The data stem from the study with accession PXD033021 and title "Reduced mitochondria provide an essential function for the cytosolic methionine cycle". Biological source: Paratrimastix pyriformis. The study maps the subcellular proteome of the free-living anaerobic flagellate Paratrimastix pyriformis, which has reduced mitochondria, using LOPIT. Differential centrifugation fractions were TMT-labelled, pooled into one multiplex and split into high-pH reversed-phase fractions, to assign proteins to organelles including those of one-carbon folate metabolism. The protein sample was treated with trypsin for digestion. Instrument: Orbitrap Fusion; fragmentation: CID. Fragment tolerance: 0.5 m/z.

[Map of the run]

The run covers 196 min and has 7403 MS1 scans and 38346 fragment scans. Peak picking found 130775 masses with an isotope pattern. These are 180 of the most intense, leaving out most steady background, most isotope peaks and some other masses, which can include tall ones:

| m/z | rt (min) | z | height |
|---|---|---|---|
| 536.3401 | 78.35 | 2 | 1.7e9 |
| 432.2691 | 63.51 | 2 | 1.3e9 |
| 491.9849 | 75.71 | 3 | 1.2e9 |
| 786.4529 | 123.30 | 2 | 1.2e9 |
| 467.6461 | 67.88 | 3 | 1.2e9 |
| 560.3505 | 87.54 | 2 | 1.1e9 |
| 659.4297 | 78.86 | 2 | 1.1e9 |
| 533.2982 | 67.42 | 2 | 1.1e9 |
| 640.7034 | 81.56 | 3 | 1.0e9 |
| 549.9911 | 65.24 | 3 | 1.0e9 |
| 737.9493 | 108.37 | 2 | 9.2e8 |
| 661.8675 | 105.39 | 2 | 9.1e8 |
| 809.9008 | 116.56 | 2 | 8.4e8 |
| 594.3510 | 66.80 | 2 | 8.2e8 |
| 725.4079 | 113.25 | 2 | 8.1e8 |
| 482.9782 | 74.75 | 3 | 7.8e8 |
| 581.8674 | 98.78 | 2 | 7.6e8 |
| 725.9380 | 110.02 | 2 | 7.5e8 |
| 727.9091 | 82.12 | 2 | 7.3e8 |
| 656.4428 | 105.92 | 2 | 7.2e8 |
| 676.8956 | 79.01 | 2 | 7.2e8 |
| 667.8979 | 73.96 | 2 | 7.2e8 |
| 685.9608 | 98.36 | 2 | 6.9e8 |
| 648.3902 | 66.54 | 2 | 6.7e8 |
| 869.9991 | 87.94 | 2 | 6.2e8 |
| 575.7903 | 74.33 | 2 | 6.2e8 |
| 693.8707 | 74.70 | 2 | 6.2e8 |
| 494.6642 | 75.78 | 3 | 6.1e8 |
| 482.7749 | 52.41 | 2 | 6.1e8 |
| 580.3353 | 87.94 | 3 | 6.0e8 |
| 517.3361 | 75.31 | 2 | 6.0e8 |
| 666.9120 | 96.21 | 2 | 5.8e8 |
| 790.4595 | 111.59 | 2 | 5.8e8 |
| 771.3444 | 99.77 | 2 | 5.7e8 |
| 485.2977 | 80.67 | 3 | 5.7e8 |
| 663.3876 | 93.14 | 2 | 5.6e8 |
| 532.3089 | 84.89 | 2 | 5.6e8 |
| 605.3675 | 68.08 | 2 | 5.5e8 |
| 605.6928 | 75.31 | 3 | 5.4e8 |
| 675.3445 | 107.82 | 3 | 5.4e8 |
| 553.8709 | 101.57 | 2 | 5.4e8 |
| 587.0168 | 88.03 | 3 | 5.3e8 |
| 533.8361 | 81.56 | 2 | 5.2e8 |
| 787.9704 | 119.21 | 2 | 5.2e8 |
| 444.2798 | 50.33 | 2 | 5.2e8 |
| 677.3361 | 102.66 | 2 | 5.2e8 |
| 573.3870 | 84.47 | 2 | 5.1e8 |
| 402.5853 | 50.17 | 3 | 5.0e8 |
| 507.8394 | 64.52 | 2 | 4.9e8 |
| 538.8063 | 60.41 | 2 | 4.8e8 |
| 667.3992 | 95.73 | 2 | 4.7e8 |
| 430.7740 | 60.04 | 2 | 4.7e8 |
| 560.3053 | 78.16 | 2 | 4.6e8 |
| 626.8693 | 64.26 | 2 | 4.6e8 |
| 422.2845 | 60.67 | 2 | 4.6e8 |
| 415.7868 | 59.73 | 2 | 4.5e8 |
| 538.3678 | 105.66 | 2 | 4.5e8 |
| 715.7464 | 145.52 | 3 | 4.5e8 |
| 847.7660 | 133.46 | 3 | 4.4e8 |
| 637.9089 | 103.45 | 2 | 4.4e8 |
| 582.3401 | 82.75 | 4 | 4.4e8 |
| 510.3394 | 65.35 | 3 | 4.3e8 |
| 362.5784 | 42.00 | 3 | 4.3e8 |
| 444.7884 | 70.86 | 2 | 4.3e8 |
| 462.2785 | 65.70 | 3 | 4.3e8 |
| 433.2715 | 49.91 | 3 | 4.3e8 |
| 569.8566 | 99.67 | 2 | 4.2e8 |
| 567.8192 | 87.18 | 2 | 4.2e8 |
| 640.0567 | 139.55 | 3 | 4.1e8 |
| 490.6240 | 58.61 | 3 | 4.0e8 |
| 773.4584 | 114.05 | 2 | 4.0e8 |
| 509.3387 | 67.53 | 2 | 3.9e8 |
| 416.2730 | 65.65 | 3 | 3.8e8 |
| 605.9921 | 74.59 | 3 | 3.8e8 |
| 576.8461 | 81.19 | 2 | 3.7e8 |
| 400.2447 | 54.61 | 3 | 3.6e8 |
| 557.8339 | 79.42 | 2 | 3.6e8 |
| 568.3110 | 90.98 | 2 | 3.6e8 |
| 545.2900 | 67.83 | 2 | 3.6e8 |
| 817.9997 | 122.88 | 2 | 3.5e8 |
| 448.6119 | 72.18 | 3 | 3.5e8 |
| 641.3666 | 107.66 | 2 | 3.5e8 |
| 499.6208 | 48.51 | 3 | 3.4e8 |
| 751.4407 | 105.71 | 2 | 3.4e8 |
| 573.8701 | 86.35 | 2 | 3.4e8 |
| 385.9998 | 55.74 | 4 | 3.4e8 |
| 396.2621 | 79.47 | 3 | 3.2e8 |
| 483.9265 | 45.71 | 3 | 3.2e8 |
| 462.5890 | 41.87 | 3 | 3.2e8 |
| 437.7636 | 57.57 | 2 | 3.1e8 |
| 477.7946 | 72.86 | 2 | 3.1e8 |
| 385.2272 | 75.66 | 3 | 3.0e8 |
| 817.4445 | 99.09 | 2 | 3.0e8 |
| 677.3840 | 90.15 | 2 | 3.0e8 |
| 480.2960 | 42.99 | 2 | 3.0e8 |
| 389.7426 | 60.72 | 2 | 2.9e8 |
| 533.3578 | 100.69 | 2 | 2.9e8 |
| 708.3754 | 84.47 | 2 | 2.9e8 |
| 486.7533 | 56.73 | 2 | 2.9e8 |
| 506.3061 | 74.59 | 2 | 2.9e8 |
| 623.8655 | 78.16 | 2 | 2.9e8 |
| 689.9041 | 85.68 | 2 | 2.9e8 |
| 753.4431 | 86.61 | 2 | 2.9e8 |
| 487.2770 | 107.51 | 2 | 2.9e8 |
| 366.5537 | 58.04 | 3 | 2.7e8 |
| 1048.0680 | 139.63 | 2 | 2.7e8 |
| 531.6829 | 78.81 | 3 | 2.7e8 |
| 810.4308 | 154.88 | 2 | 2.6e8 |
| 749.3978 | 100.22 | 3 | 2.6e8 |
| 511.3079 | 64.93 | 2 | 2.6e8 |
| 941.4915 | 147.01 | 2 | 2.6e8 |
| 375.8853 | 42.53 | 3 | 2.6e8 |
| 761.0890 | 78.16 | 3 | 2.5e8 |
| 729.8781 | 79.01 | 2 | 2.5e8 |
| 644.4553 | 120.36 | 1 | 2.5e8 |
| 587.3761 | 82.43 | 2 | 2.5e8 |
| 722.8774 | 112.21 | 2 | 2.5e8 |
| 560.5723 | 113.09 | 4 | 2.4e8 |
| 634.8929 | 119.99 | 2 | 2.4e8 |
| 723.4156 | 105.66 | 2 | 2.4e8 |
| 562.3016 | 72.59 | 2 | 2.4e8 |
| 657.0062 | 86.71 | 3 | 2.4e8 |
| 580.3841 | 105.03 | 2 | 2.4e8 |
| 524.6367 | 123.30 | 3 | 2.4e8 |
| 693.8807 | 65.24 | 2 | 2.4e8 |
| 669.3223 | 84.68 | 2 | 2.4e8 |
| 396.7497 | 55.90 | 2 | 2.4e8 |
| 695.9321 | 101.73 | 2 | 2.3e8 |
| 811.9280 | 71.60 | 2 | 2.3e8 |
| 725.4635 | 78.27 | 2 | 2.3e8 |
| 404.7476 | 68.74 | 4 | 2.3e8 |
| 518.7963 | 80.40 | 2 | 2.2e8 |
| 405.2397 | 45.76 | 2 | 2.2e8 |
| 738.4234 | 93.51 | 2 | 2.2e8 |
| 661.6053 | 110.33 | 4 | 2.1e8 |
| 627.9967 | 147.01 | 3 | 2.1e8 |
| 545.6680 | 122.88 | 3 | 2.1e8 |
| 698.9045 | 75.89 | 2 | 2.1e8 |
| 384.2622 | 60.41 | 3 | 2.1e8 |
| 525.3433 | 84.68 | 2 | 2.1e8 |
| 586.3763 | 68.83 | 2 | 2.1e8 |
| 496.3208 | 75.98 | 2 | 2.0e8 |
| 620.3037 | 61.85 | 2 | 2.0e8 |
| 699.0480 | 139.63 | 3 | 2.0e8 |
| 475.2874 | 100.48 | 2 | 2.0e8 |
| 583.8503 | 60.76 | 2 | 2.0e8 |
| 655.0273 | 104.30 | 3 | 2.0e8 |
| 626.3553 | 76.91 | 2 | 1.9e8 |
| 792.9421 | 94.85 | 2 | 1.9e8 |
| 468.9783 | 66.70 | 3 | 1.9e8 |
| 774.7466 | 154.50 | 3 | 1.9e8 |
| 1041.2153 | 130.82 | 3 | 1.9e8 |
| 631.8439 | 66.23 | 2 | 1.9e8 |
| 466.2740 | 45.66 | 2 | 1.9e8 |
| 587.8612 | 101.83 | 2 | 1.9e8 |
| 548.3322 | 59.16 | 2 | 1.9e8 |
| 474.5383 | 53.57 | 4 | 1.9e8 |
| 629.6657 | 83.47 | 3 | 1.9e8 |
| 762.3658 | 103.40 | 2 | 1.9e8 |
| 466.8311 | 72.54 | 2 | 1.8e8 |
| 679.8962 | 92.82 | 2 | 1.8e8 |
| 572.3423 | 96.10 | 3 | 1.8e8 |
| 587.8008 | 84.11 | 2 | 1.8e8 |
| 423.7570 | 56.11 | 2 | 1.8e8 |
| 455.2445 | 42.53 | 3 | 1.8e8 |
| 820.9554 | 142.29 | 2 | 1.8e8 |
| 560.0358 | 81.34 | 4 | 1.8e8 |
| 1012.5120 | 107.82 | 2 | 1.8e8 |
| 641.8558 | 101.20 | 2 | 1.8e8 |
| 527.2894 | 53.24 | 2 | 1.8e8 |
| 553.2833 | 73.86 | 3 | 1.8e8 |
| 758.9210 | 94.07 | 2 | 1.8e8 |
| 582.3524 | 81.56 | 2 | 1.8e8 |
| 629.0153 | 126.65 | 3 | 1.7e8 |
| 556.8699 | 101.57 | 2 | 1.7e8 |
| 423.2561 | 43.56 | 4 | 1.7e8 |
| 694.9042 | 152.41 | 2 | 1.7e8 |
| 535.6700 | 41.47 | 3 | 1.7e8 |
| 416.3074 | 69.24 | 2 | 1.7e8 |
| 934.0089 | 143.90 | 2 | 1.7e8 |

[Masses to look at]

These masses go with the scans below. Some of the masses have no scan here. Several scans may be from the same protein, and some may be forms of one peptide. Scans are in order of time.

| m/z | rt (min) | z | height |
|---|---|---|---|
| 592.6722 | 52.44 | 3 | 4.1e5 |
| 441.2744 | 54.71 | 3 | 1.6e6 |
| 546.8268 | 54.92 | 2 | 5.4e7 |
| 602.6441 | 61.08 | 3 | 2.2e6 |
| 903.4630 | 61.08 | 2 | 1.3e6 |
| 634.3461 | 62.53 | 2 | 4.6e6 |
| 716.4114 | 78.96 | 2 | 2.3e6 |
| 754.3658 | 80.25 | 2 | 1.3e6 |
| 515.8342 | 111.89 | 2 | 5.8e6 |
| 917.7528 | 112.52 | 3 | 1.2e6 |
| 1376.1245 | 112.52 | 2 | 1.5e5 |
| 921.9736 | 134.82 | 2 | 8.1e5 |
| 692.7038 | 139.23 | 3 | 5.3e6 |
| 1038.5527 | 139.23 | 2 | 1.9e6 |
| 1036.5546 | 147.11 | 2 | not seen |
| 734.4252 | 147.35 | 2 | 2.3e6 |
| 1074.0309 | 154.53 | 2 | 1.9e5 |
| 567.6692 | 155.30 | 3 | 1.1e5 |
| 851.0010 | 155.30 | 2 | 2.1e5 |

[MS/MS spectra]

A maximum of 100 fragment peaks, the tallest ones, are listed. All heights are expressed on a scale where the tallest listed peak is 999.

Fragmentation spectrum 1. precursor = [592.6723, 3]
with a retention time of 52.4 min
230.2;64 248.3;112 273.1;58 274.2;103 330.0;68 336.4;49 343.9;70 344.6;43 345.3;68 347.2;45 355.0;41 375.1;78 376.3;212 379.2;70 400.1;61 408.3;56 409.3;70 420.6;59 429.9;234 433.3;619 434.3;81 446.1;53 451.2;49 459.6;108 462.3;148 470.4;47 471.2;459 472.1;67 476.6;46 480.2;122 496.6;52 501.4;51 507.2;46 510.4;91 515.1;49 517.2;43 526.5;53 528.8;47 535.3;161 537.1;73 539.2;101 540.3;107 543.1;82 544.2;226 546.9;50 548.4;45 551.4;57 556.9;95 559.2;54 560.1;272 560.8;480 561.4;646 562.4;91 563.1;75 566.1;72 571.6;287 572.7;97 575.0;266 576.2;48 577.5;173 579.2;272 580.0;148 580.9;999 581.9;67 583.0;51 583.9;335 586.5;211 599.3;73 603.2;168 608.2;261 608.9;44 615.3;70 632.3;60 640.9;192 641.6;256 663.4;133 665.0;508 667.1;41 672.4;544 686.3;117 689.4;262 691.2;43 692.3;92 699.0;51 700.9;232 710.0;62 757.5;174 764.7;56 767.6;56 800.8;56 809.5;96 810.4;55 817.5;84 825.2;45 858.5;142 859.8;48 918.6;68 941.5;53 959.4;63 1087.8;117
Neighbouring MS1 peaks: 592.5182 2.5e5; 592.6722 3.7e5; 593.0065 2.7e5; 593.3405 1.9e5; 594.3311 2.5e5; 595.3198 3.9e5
Ranking:
* (+229.16)-AAATAAATTQQQGK(+229.16) (99%)
From: Exosome complex exonuclease RRP44 (PAPYR_4419, A0ABQ8ULG3)
Ion assignments:
561.4: y3
433.3: y2
672.4: b12^2
471.2: b9-H2O^2
689.4: y4
429.9: b8^2
700.9: b13^2
376.3: y1
757.5: b7
535.3: b10-H2O^2
858.5: b8
663.4: b12-H2O^2
480.2: b9^2
686.3: b6
510.4: y7^2
562.4: y3+i
817.5: y5
434.3: y2+i
615.3: b5
918.6: y6

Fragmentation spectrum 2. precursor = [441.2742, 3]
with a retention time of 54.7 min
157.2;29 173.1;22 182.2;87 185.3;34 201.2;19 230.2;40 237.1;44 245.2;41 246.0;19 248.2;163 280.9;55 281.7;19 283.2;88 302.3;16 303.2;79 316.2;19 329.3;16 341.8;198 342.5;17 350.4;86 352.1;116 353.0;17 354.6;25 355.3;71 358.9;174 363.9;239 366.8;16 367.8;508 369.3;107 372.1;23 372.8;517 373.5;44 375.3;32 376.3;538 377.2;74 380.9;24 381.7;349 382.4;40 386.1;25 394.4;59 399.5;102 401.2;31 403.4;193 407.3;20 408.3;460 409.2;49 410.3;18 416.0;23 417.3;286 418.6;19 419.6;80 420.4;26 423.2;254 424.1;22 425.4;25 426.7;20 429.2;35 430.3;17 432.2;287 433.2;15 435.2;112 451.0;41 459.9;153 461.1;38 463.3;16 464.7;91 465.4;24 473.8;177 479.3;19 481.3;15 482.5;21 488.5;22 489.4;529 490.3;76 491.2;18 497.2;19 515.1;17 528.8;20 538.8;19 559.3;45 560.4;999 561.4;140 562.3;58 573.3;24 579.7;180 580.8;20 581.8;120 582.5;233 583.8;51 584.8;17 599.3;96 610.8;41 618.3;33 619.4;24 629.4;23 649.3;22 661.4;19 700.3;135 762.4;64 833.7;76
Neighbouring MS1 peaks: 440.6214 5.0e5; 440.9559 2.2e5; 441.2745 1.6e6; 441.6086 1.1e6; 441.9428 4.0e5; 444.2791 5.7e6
Ranking:
* (+229.16)-TGSSSIAIK(+229.16) (95%)
From: Histone H1/5 (PAPYR_8707, A0ABQ8UA44)
Ion assignments:
560.4: y3
376.3: y1
489.4: y2
372.8: b6-H2O^2
408.3: b7-H2O^2
381.7: b6^2
417.3: b7^2
473.8: b8^2
561.4: y3+i
464.7: b8-H2O^2
490.3: y2+i
377.2: y1+i
762.4: b6
380.9: y5^2
649.3: b5

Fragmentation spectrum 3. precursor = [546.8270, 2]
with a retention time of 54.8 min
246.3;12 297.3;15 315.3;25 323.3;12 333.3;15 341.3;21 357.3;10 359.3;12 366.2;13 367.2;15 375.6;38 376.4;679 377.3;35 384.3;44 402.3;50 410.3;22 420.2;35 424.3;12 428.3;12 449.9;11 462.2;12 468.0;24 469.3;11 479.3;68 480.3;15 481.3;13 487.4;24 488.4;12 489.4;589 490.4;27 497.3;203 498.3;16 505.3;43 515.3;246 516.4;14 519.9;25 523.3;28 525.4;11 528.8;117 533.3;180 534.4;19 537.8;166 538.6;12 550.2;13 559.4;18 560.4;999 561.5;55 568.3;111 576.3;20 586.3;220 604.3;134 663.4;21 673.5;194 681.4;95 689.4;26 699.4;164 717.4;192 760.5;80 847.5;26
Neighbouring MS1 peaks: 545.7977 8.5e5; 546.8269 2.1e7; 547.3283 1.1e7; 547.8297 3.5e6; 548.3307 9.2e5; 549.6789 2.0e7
Relative to scan 2, this peptide measures about 229.16 Da lighter. Shared peaks include scan 2's y1, y2 and y3. Moved by the same mass: scan 2's b5 to 420.2, b6 to 533.3.
Ranking:
* TGSSSIAIK(+229.16) (99%)
From: Histone H1/5 (PAPYR_8707, A0ABQ8UA44)
Ion assignments:
560.4: y3
376.4: y1
489.4: y2
515.3: b6-H2O
586.3: b7-H2O
673.5: y4
717.4: b8
533.3: b6
537.8: prec-H2O^2
699.4: b8-H2O
604.3: b7
760.5: y5
561.5: y3+i
402.3: b5-H2O
505.3: a6
377.3: y1+i
420.2: b5
490.4: y2+i
847.5: y6
315.3: b4-H2O
468.0: y7^2
534.4: b6+i
516.4: b6-H2O+i

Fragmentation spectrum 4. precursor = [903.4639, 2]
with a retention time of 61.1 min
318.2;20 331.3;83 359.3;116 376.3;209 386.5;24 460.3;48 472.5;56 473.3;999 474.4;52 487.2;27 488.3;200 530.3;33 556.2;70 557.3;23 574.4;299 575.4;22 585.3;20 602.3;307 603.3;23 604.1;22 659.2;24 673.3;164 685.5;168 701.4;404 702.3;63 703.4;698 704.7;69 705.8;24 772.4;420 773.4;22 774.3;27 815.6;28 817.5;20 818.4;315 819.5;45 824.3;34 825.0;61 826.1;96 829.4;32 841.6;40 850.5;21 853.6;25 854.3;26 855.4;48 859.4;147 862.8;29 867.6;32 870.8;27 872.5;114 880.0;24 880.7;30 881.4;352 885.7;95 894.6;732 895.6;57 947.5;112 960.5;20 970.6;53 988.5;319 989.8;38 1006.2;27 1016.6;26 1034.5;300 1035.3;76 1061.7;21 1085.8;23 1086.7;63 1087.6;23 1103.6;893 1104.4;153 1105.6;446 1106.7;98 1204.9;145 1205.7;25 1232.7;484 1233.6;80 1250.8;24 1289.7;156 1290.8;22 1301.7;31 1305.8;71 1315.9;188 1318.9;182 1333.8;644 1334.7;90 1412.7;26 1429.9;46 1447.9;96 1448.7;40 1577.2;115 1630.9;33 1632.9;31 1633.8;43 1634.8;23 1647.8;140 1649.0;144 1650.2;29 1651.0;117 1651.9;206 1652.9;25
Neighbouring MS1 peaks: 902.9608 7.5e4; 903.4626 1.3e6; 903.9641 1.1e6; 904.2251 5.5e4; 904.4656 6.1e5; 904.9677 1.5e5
Ranking:
* (+229.16)-EENVASEDETPK(+229.16) (99%)
From: Histone H1/5 (PAPYR_8707, A0ABQ8UA44)
Ion assignments:
473.3: y2
1103.6: b8
894.6: prec-H2O^2
703.4: y4
1333.8: b10
1232.7: b9
1105.6: y8
772.4: b5
701.4: b4
988.5: b7
818.4: y5
602.3: b3
1034.5: y7
574.4: y3 or a3
376.3: y1
488.3: b2
1318.9: y10
685.5: y4-H2O
673.3: a4
859.4: b6
1204.9: y9
359.3: b1
947.5: y6
1106.7: y8+i
1447.9: y11
1334.7: b10+i
331.3: a1
1233.6: b9+i
702.3: b4+i
970.6: b7-H2O
460.3: a2
1429.9: y11-H2O
819.5: y5+i
1448.7: y11+i
841.6: b6-H2O
1301.7: y10-NH3
1412.7: b11-H2O
1016.6: y7-H2O
1205.7: y9+i
603.3: b3+i
773.4: b5+i
585.3: b3-NH3
960.5: a7

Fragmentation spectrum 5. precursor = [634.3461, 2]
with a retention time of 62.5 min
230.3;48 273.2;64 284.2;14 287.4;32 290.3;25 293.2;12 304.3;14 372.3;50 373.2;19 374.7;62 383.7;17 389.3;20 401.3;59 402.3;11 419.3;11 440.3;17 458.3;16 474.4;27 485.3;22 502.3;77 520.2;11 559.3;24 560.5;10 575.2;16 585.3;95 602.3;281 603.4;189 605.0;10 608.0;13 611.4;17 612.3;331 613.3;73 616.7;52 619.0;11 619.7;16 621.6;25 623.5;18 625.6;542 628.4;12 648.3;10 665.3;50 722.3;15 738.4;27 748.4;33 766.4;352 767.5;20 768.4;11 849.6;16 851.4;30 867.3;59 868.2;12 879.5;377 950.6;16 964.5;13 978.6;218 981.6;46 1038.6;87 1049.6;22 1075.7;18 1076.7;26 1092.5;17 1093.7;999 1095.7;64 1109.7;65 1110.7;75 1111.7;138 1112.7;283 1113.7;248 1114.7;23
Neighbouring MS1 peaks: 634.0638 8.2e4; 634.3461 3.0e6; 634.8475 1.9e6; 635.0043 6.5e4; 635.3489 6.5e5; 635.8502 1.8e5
Ranking:
* (+229.16)-GNTTYLVDR (99%)
From: Exosome complex exonuclease RRP44 (PAPYR_4419, A0ABQ8ULG3)
Ion assignments:
1093.7: b8
625.6: prec-H2O^2
879.5: b6
766.4: y6
978.6: b7
585.3: b4-H2O
273.2: y2-NH3
401.3: b2
867.3: y7
372.3: y3-NH3
665.3: y5
981.6: y8
287.4: b1
851.4: a6
474.4: a3
738.4: a5
1076.7: b8-NH3
290.3: y2
767.5: y6+i
868.2: y7+i
402.3: b2+i

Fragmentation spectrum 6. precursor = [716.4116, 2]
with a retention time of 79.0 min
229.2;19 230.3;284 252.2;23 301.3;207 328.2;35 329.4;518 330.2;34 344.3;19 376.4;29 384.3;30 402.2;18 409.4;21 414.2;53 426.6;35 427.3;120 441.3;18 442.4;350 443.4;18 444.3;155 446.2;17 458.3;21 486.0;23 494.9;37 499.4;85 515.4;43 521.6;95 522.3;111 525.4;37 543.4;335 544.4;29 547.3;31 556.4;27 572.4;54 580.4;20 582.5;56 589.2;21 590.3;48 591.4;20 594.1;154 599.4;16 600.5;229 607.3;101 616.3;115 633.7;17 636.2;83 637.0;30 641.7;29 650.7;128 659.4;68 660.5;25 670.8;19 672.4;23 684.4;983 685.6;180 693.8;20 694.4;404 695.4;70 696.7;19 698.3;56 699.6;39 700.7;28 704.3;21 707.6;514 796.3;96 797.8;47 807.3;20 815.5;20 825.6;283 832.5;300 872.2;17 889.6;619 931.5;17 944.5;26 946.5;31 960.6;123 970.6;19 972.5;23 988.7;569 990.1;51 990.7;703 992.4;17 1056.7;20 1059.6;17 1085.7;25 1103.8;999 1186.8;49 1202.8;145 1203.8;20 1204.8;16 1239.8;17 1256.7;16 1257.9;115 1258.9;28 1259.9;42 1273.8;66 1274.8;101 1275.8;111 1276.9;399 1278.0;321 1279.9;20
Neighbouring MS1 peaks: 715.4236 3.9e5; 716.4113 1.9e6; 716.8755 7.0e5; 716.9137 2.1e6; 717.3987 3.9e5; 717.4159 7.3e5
Ranking:
* (+229.16)-VLTGPQYPTAR (99%)
From: Exosome complex exonuclease RRP44 (PAPYR_4419, A0ABQ8ULG3)
Ion assignments:
1103.8: y10
990.7: y9
889.6: y8
988.7: b7
329.4: b1
707.6: prec-H2O^2
442.4: b2
543.4: b3
832.5: y7
825.6: b6
600.5: b4
301.3: a1
444.3: y4
427.3: y4-NH3
1257.9: b10
607.3: y5
582.5: b4-H2O
572.4: a4
1186.8: b9
590.3: y5-NH3
515.4: a3
525.4: b3-H2O
544.4: b3+i
1258.9: b10+i
591.4: y5-NH3+i
443.4: b2+i
1239.8: b10-H2O

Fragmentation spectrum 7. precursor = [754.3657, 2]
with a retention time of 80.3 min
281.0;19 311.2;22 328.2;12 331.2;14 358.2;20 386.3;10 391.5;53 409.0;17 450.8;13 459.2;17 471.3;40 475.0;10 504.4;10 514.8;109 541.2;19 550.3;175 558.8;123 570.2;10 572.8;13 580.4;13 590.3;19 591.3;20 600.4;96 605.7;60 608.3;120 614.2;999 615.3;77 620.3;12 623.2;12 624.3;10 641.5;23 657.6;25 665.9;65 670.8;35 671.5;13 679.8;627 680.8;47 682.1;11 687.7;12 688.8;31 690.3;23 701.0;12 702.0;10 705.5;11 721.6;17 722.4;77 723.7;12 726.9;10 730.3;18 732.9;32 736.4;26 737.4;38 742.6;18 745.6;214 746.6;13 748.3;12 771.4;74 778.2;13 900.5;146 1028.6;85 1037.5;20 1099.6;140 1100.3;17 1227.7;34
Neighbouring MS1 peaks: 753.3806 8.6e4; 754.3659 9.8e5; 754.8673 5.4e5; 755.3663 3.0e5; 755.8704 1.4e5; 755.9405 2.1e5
Ranking:
* (+229.16)-GALHYEQAQMM (99%)
From: Exosome complex exonuclease RRP44 (PAPYR_4419, A0ABQ8ULG3)
Ion assignments:
614.2: b9^2
679.8: b10^2
745.6: prec-H2O^2
550.3: b8^2
900.5: b6
1099.6: b8
608.3: y5
514.8: b7^2
1028.6: b7
771.4: b5
471.3: b3
737.4: y6
1227.7: b9
591.3: y5-NH3

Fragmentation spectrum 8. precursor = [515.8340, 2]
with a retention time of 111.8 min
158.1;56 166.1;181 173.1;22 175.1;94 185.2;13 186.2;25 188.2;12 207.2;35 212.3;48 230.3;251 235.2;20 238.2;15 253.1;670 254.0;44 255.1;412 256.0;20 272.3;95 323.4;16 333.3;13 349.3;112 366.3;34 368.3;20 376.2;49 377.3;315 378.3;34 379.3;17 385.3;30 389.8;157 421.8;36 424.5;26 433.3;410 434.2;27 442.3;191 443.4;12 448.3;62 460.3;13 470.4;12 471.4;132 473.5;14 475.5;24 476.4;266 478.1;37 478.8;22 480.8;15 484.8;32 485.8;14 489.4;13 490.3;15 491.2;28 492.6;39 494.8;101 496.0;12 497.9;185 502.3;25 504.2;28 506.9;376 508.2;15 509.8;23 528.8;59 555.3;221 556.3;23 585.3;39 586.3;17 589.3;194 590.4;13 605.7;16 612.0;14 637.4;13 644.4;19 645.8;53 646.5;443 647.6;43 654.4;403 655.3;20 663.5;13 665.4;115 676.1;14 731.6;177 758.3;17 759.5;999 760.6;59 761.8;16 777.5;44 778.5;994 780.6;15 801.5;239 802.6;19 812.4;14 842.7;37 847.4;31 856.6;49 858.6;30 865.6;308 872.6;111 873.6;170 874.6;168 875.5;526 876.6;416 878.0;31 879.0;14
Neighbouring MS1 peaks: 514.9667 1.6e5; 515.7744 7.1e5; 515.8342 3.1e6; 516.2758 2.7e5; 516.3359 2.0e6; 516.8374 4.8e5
Ranking:
* (+229.16)-FVLGLPR (99%)
From: Exosome complex exonuclease RRP44 (PAPYR_4419, A0ABQ8ULG3)
Ion assignments:
759.5: b5
646.5: b4
255.1: y2-NH3
654.4: y6
506.9: prec-H2O^2
377.3: b1
476.4: b2
555.3: y5
589.3: b3
442.3: y4
349.3: a1
272.3: y2
175.1: y1
448.3: a2
760.6: b5+i
158.1: y1-NH3
856.6: b6
647.6: b4+i
378.3: b1+i
385.3: y3
556.3: y5+i
655.3: y6+i
590.4: b3+i
443.4: y4+i

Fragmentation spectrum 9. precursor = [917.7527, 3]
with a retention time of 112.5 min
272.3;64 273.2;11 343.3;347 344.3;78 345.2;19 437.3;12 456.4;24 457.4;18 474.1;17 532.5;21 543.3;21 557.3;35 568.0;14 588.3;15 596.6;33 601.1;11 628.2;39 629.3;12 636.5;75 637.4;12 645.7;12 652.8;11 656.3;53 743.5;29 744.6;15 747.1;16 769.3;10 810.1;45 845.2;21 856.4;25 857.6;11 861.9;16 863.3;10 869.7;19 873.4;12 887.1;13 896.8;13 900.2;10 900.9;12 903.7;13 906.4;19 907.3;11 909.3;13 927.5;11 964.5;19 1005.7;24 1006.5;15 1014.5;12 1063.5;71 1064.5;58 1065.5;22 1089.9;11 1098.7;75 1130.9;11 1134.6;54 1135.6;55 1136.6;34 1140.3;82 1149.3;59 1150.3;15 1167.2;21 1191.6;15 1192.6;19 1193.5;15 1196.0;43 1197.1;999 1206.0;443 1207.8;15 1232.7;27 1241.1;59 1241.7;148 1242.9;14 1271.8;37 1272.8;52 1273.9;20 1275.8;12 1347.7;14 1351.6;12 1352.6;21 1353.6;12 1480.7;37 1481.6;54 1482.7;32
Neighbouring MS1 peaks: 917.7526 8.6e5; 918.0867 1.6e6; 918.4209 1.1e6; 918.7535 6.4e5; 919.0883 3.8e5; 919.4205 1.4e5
Ranking:
* (+229.16)-EDIC(+57.02)C(+57.02)GVAGC(+57.02)EPC(+57.02)SALDATIAPR (99%)
From: Exosome complex exonuclease RRP44 (PAPYR_4419, A0ABQ8ULG3)
Ion assignments:
1197.1: y22^2
343.3: y3
636.5: y12^2
1063.5: b7
272.3: y2
1064.5: b7+i
1134.6: b8
1271.8: y12
1480.7: b11
557.3: y5
743.5: y7
856.4: y8
845.2: y16^2
744.6: y7+i
857.6: y8+i

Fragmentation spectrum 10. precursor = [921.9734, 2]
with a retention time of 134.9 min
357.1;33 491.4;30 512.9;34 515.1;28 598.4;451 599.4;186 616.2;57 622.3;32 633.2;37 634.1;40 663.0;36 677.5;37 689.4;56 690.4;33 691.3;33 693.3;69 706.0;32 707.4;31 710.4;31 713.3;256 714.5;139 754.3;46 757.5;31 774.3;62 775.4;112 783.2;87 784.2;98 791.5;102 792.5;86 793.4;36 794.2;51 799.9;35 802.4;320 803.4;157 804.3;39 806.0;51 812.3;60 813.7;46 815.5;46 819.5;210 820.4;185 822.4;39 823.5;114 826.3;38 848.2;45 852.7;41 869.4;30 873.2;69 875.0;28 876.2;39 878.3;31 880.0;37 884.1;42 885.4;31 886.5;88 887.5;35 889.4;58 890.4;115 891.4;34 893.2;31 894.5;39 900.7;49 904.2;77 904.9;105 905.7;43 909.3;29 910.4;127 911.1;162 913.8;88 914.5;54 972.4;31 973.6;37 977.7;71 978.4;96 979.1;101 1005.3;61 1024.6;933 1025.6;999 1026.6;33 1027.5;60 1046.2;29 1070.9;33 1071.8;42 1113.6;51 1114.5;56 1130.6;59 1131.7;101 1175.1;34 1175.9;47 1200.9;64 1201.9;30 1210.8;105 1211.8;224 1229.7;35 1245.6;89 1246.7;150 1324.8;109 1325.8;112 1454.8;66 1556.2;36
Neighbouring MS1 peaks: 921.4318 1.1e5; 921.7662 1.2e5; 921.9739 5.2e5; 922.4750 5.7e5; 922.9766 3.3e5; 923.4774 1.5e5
Ranking:
* YILENWPDVDPNVLR (99%)
From: Histone H1/5 (PAPYR_8707, A0ABQ8UA44)
Ion assignments:
1024.6: y9
598.4: y5
802.4: b6-NH3
713.3: y6
819.5: b6
599.4: y5+i
803.4: b6-NH3+i
910.4: y8-NH3
1324.8: y11
1210.8: y10
791.5: a6
784.2: y13^2
1245.6: b10
1130.6: b9
1113.6: b9-NH3
491.4: a4

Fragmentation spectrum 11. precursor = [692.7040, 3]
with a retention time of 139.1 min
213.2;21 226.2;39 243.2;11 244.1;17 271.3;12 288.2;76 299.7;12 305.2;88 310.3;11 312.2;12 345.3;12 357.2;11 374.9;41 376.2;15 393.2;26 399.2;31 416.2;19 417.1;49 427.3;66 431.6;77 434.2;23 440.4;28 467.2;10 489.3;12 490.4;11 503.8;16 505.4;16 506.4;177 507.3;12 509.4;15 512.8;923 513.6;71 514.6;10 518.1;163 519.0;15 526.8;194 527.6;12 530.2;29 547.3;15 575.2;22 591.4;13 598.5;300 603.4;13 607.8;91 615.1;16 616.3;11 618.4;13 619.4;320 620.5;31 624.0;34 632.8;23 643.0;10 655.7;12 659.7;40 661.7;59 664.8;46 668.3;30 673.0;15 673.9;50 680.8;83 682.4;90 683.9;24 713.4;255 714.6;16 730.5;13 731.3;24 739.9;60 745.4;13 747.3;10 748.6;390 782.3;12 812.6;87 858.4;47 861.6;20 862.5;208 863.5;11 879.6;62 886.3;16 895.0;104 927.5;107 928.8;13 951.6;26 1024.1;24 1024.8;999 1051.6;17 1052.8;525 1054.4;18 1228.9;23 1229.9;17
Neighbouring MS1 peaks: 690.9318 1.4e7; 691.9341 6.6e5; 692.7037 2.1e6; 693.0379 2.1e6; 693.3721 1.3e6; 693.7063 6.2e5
Relative to scan 10, the neutral mass is about 233.16 Da heavier. Recurring here: scan 10's y5, y6 and y9. Shifted by that mass: that scan's b6 to 1052.8.
Ranking:
* (+229.16)-YILENW(+3.99)PDVDPNVLR (90%)
From: Histone H1/5 (PAPYR_8707, A0ABQ8UA44)
Ion assignments:
1024.8: y9
512.8: y9^2
1052.8: b6
748.6: b4
619.4: b3
598.5: y5
713.4: y6
862.5: b5
526.8: b6^2
506.4: b2
927.5: y8
895.0: b13^2
607.8: y10^2
682.4: b9^2
812.6: y7
288.2: y2
739.9: b10^2
664.8: y11^2
624.0: b8-H2O^2
620.5: b3+i
393.2: b1
951.6: b14^2
632.8: b8^2
507.3: b2+i
863.5: b5+i

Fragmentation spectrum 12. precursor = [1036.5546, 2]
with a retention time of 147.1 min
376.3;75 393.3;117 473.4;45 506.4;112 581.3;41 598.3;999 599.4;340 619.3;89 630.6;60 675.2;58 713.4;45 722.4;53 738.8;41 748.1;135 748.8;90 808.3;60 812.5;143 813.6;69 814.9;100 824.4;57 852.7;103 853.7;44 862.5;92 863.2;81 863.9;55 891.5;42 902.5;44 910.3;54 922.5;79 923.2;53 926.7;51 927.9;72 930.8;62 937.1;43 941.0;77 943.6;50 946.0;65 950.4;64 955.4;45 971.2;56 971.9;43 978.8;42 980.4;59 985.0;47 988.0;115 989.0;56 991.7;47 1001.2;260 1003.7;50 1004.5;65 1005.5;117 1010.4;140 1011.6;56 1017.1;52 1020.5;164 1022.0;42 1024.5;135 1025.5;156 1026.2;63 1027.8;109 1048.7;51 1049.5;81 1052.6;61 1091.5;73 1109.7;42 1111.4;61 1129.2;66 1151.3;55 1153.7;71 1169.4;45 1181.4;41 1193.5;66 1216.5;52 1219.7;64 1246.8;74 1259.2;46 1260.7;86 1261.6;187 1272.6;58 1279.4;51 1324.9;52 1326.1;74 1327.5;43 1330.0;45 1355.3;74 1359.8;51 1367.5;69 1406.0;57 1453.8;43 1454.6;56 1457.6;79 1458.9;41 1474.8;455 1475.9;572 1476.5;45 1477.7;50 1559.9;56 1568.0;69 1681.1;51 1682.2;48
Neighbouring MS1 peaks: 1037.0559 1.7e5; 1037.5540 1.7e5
Relative to scan 10, the neutral mass is about 229.16 Da heavier. Shared peaks include that scan's y5, y6 and y9. Shifted by that mass: that scan's b6 to 1048.7, b9 to 1359.8, b10 to 1474.8.
Ranking:
* (+229.16)-YILENWPDVDPNVLR (99%)
From: Histone H1/5 (PAPYR_8707, A0ABQ8UA44)
Ion assignments:
598.3: y5
1474.8: b10
599.4: y5+i
1020.5: a6
812.5: y7
1024.5: y9
393.3: b1
506.4: b2
1027.8: prec-H2O^2
862.5: b5
619.3: b3
1260.7: b8
813.6: y7+i
1359.8: b9
1048.7: b6
713.4: y6
1453.8: y12
581.3: y5-NH3

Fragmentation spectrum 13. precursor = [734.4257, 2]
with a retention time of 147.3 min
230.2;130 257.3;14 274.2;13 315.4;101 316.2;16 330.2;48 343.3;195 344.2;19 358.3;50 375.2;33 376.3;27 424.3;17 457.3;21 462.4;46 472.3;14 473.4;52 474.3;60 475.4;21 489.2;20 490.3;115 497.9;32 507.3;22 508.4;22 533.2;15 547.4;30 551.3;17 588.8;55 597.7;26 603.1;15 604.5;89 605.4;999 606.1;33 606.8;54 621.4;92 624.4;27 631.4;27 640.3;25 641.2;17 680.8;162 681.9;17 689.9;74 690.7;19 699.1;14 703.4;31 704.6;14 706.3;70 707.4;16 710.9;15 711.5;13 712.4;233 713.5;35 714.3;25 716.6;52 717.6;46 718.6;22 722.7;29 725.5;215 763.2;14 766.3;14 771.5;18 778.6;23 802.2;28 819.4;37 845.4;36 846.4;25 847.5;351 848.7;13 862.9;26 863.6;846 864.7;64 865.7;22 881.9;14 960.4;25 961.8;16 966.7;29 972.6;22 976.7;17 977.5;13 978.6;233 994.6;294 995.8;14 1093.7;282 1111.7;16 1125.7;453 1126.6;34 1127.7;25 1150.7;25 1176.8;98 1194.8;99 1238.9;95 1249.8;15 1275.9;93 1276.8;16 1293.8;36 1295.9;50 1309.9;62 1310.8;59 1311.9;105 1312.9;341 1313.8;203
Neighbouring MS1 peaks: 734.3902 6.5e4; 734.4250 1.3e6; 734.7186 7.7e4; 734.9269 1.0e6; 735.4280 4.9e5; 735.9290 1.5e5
Ranking:
* (+229.16)-LFDEIFVTVR (99%)
From: Exosome complex exonuclease RRP44 (PAPYR_4419, A0ABQ8ULG3)
Ion assignments:
605.4: b3
863.6: y7
1125.7: y9
847.5: b5
994.6: b6
1093.7: b7
978.6: y8
725.5: prec-H2O^2
343.3: b1
490.3: b2
315.4: a1
1194.8: b8
1176.8: b8-H2O
1275.9: b9-H2O
621.4: y5
864.7: y7+i
474.3: y4
358.3: y3-NH3
462.4: a2
1293.8: b9
1126.6: y9+i
375.2: y3
457.3: y4-NH3
475.4: y4+i
1276.8: b9-H2O+i
848.7: b5+i

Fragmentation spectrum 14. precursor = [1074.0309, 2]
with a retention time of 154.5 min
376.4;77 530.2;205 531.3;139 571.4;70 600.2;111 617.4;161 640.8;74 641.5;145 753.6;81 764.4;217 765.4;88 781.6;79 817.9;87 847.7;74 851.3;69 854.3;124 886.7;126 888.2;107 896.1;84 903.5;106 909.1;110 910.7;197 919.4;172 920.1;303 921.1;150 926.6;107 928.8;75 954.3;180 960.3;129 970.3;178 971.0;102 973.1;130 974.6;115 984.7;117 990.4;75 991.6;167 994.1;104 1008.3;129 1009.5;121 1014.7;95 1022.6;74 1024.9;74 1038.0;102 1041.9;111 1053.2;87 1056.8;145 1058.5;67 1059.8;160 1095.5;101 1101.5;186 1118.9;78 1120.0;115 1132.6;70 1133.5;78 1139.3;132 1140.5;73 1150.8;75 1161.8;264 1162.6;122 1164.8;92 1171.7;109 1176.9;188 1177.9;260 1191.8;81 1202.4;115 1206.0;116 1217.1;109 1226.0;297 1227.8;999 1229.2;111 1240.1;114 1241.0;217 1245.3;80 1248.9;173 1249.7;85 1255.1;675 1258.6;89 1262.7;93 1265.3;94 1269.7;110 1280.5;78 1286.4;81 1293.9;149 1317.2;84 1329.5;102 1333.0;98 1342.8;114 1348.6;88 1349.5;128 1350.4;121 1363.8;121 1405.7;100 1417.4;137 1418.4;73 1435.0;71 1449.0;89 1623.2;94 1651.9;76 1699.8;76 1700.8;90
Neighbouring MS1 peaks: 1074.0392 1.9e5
Ranking: not identified

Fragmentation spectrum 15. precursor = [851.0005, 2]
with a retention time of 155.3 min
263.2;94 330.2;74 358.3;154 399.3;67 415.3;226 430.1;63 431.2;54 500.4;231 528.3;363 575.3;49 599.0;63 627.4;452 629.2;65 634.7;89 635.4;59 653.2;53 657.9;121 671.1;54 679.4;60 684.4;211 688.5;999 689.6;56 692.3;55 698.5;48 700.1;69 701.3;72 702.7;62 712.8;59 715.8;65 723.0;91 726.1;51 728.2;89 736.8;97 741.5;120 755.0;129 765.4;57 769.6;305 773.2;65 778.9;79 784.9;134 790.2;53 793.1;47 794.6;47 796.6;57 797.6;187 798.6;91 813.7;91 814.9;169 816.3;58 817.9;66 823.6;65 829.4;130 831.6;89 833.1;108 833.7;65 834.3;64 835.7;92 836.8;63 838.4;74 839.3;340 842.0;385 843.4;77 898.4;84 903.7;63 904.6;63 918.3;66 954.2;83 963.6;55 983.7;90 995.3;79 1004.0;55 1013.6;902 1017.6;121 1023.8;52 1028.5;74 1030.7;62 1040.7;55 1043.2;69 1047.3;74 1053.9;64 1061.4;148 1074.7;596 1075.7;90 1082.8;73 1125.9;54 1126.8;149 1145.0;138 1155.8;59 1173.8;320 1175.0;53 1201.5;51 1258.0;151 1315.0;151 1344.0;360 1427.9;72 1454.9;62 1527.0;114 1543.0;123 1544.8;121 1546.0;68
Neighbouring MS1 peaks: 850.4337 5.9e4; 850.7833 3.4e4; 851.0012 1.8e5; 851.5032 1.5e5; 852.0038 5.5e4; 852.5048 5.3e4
Ranking:
* (+229.16)-QGLVGITDLMGLVR (99%)
From: ERAP1-like C-terminal domain (PAPYR_6644, A0ABQ8UEW7)
Ion assignments:
688.5: y6
1013.6: b8
1074.7: y10
627.4: b4
842.0: prec-H2O^2
528.3: b3
1344.0: y13
1173.8: y11
769.6: a6
500.4: a3
415.3: b2
684.4: b5
797.6: b6
358.3: b1
1315.0: b11
1258.0: b10
1126.8: b9
1017.6: y9
1527.0: b13
798.6: b6+i
1075.7: y10+i
898.4: b7
330.2: a1
1427.9: b12
1155.8: y11-H2O
689.6: y6+i
1175.0: y11+i
575.3: y5

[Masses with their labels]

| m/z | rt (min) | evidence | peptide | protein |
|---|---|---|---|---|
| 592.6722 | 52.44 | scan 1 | (+229.16)-AAATAAATTQQQGK(+229.16) | Exosome complex exonuclease RRP44 (A0ABQ8ULG3) |
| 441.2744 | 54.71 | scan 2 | (+229.16)-TGSSSIAIK(+229.16) | Histone H1/5 (A0ABQ8UA44) |
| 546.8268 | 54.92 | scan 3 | TGSSSIAIK(+229.16) | Histone H1/5 (A0ABQ8UA44) |
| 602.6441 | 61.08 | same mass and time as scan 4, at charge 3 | (+229.16)-EENVASEDETPK(+229.16) | Histone H1/5 (A0ABQ8UA44) |
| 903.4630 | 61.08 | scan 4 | (+229.16)-EENVASEDETPK(+229.16) | Histone H1/5 (A0ABQ8UA44) |
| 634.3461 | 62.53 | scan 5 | (+229.16)-GNTTYLVDR | Exosome complex exonuclease RRP44 (A0ABQ8ULG3) |
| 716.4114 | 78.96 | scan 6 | (+229.16)-VLTGPQYPTAR | Exosome complex exonuclease RRP44 (A0ABQ8ULG3) |
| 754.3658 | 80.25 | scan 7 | (+229.16)-GALHYEQAQMM | Exosome complex exonuclease RRP44 (A0ABQ8ULG3) |
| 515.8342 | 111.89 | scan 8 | (+229.16)-FVLGLPR | Exosome complex exonuclease RRP44 (A0ABQ8ULG3) |
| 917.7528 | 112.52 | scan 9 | (+229.16)-EDIC(+57.02)C(+57.02)GVAGC(+57.02)EPC(+57.02)SALDATIAPR | Exosome complex exonuclease RRP44 (A0ABQ8ULG3) |
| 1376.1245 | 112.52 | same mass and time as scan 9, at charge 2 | (+229.16)-EDIC(+57.02)C(+57.02)GVAGC(+57.02)EPC(+57.02)SALDATIAPR | Exosome complex exonuclease RRP44 (A0ABQ8ULG3) |
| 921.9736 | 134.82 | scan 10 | YILENWPDVDPNVLR | Histone H1/5 (A0ABQ8UA44) |
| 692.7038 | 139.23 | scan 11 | (+229.16)-YILENW(+3.99)PDVDPNVLR | Histone H1/5 (A0ABQ8UA44) |
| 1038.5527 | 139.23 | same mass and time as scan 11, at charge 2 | (+229.16)-YILENW(+3.99)PDVDPNVLR | Histone H1/5 (A0ABQ8UA44) |
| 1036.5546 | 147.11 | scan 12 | (+229.16)-YILENWPDVDPNVLR | Histone H1/5 (A0ABQ8UA44) |
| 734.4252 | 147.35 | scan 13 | (+229.16)-LFDEIFVTVR | Exosome complex exonuclease RRP44 (A0ABQ8ULG3) |
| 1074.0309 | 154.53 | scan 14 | unknown | - |
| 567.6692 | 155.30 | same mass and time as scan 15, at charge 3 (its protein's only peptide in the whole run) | (+229.16)-QGLVGITDLMGLVR | ERAP1-like C-terminal domain (A0ABQ8UEW7) (rests on one peptide) |
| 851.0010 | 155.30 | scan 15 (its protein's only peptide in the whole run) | (+229.16)-QGLVGITDLMGLVR | ERAP1-like C-terminal domain (A0ABQ8UEW7) (rests on one peptide) |

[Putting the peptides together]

- Scans 1, 5, 6, 7, 8, 9 and 13: 7 peptides of Exosome complex exonuclease RRP44 (PAPYR_4419, A0ABQ8ULG3). These scans cover residues 28-50, 627-635, 688-698, 1046-1073 and 1183-1196 of its 1204 residues.
- Scans 2, 3, 4, 10, 11 and 12: 3 peptides of Histone H1/5 (PAPYR_8707, A0ABQ8UA44). These scans cover residues 5-16, 70-78 and 80-94 of its 260 residues.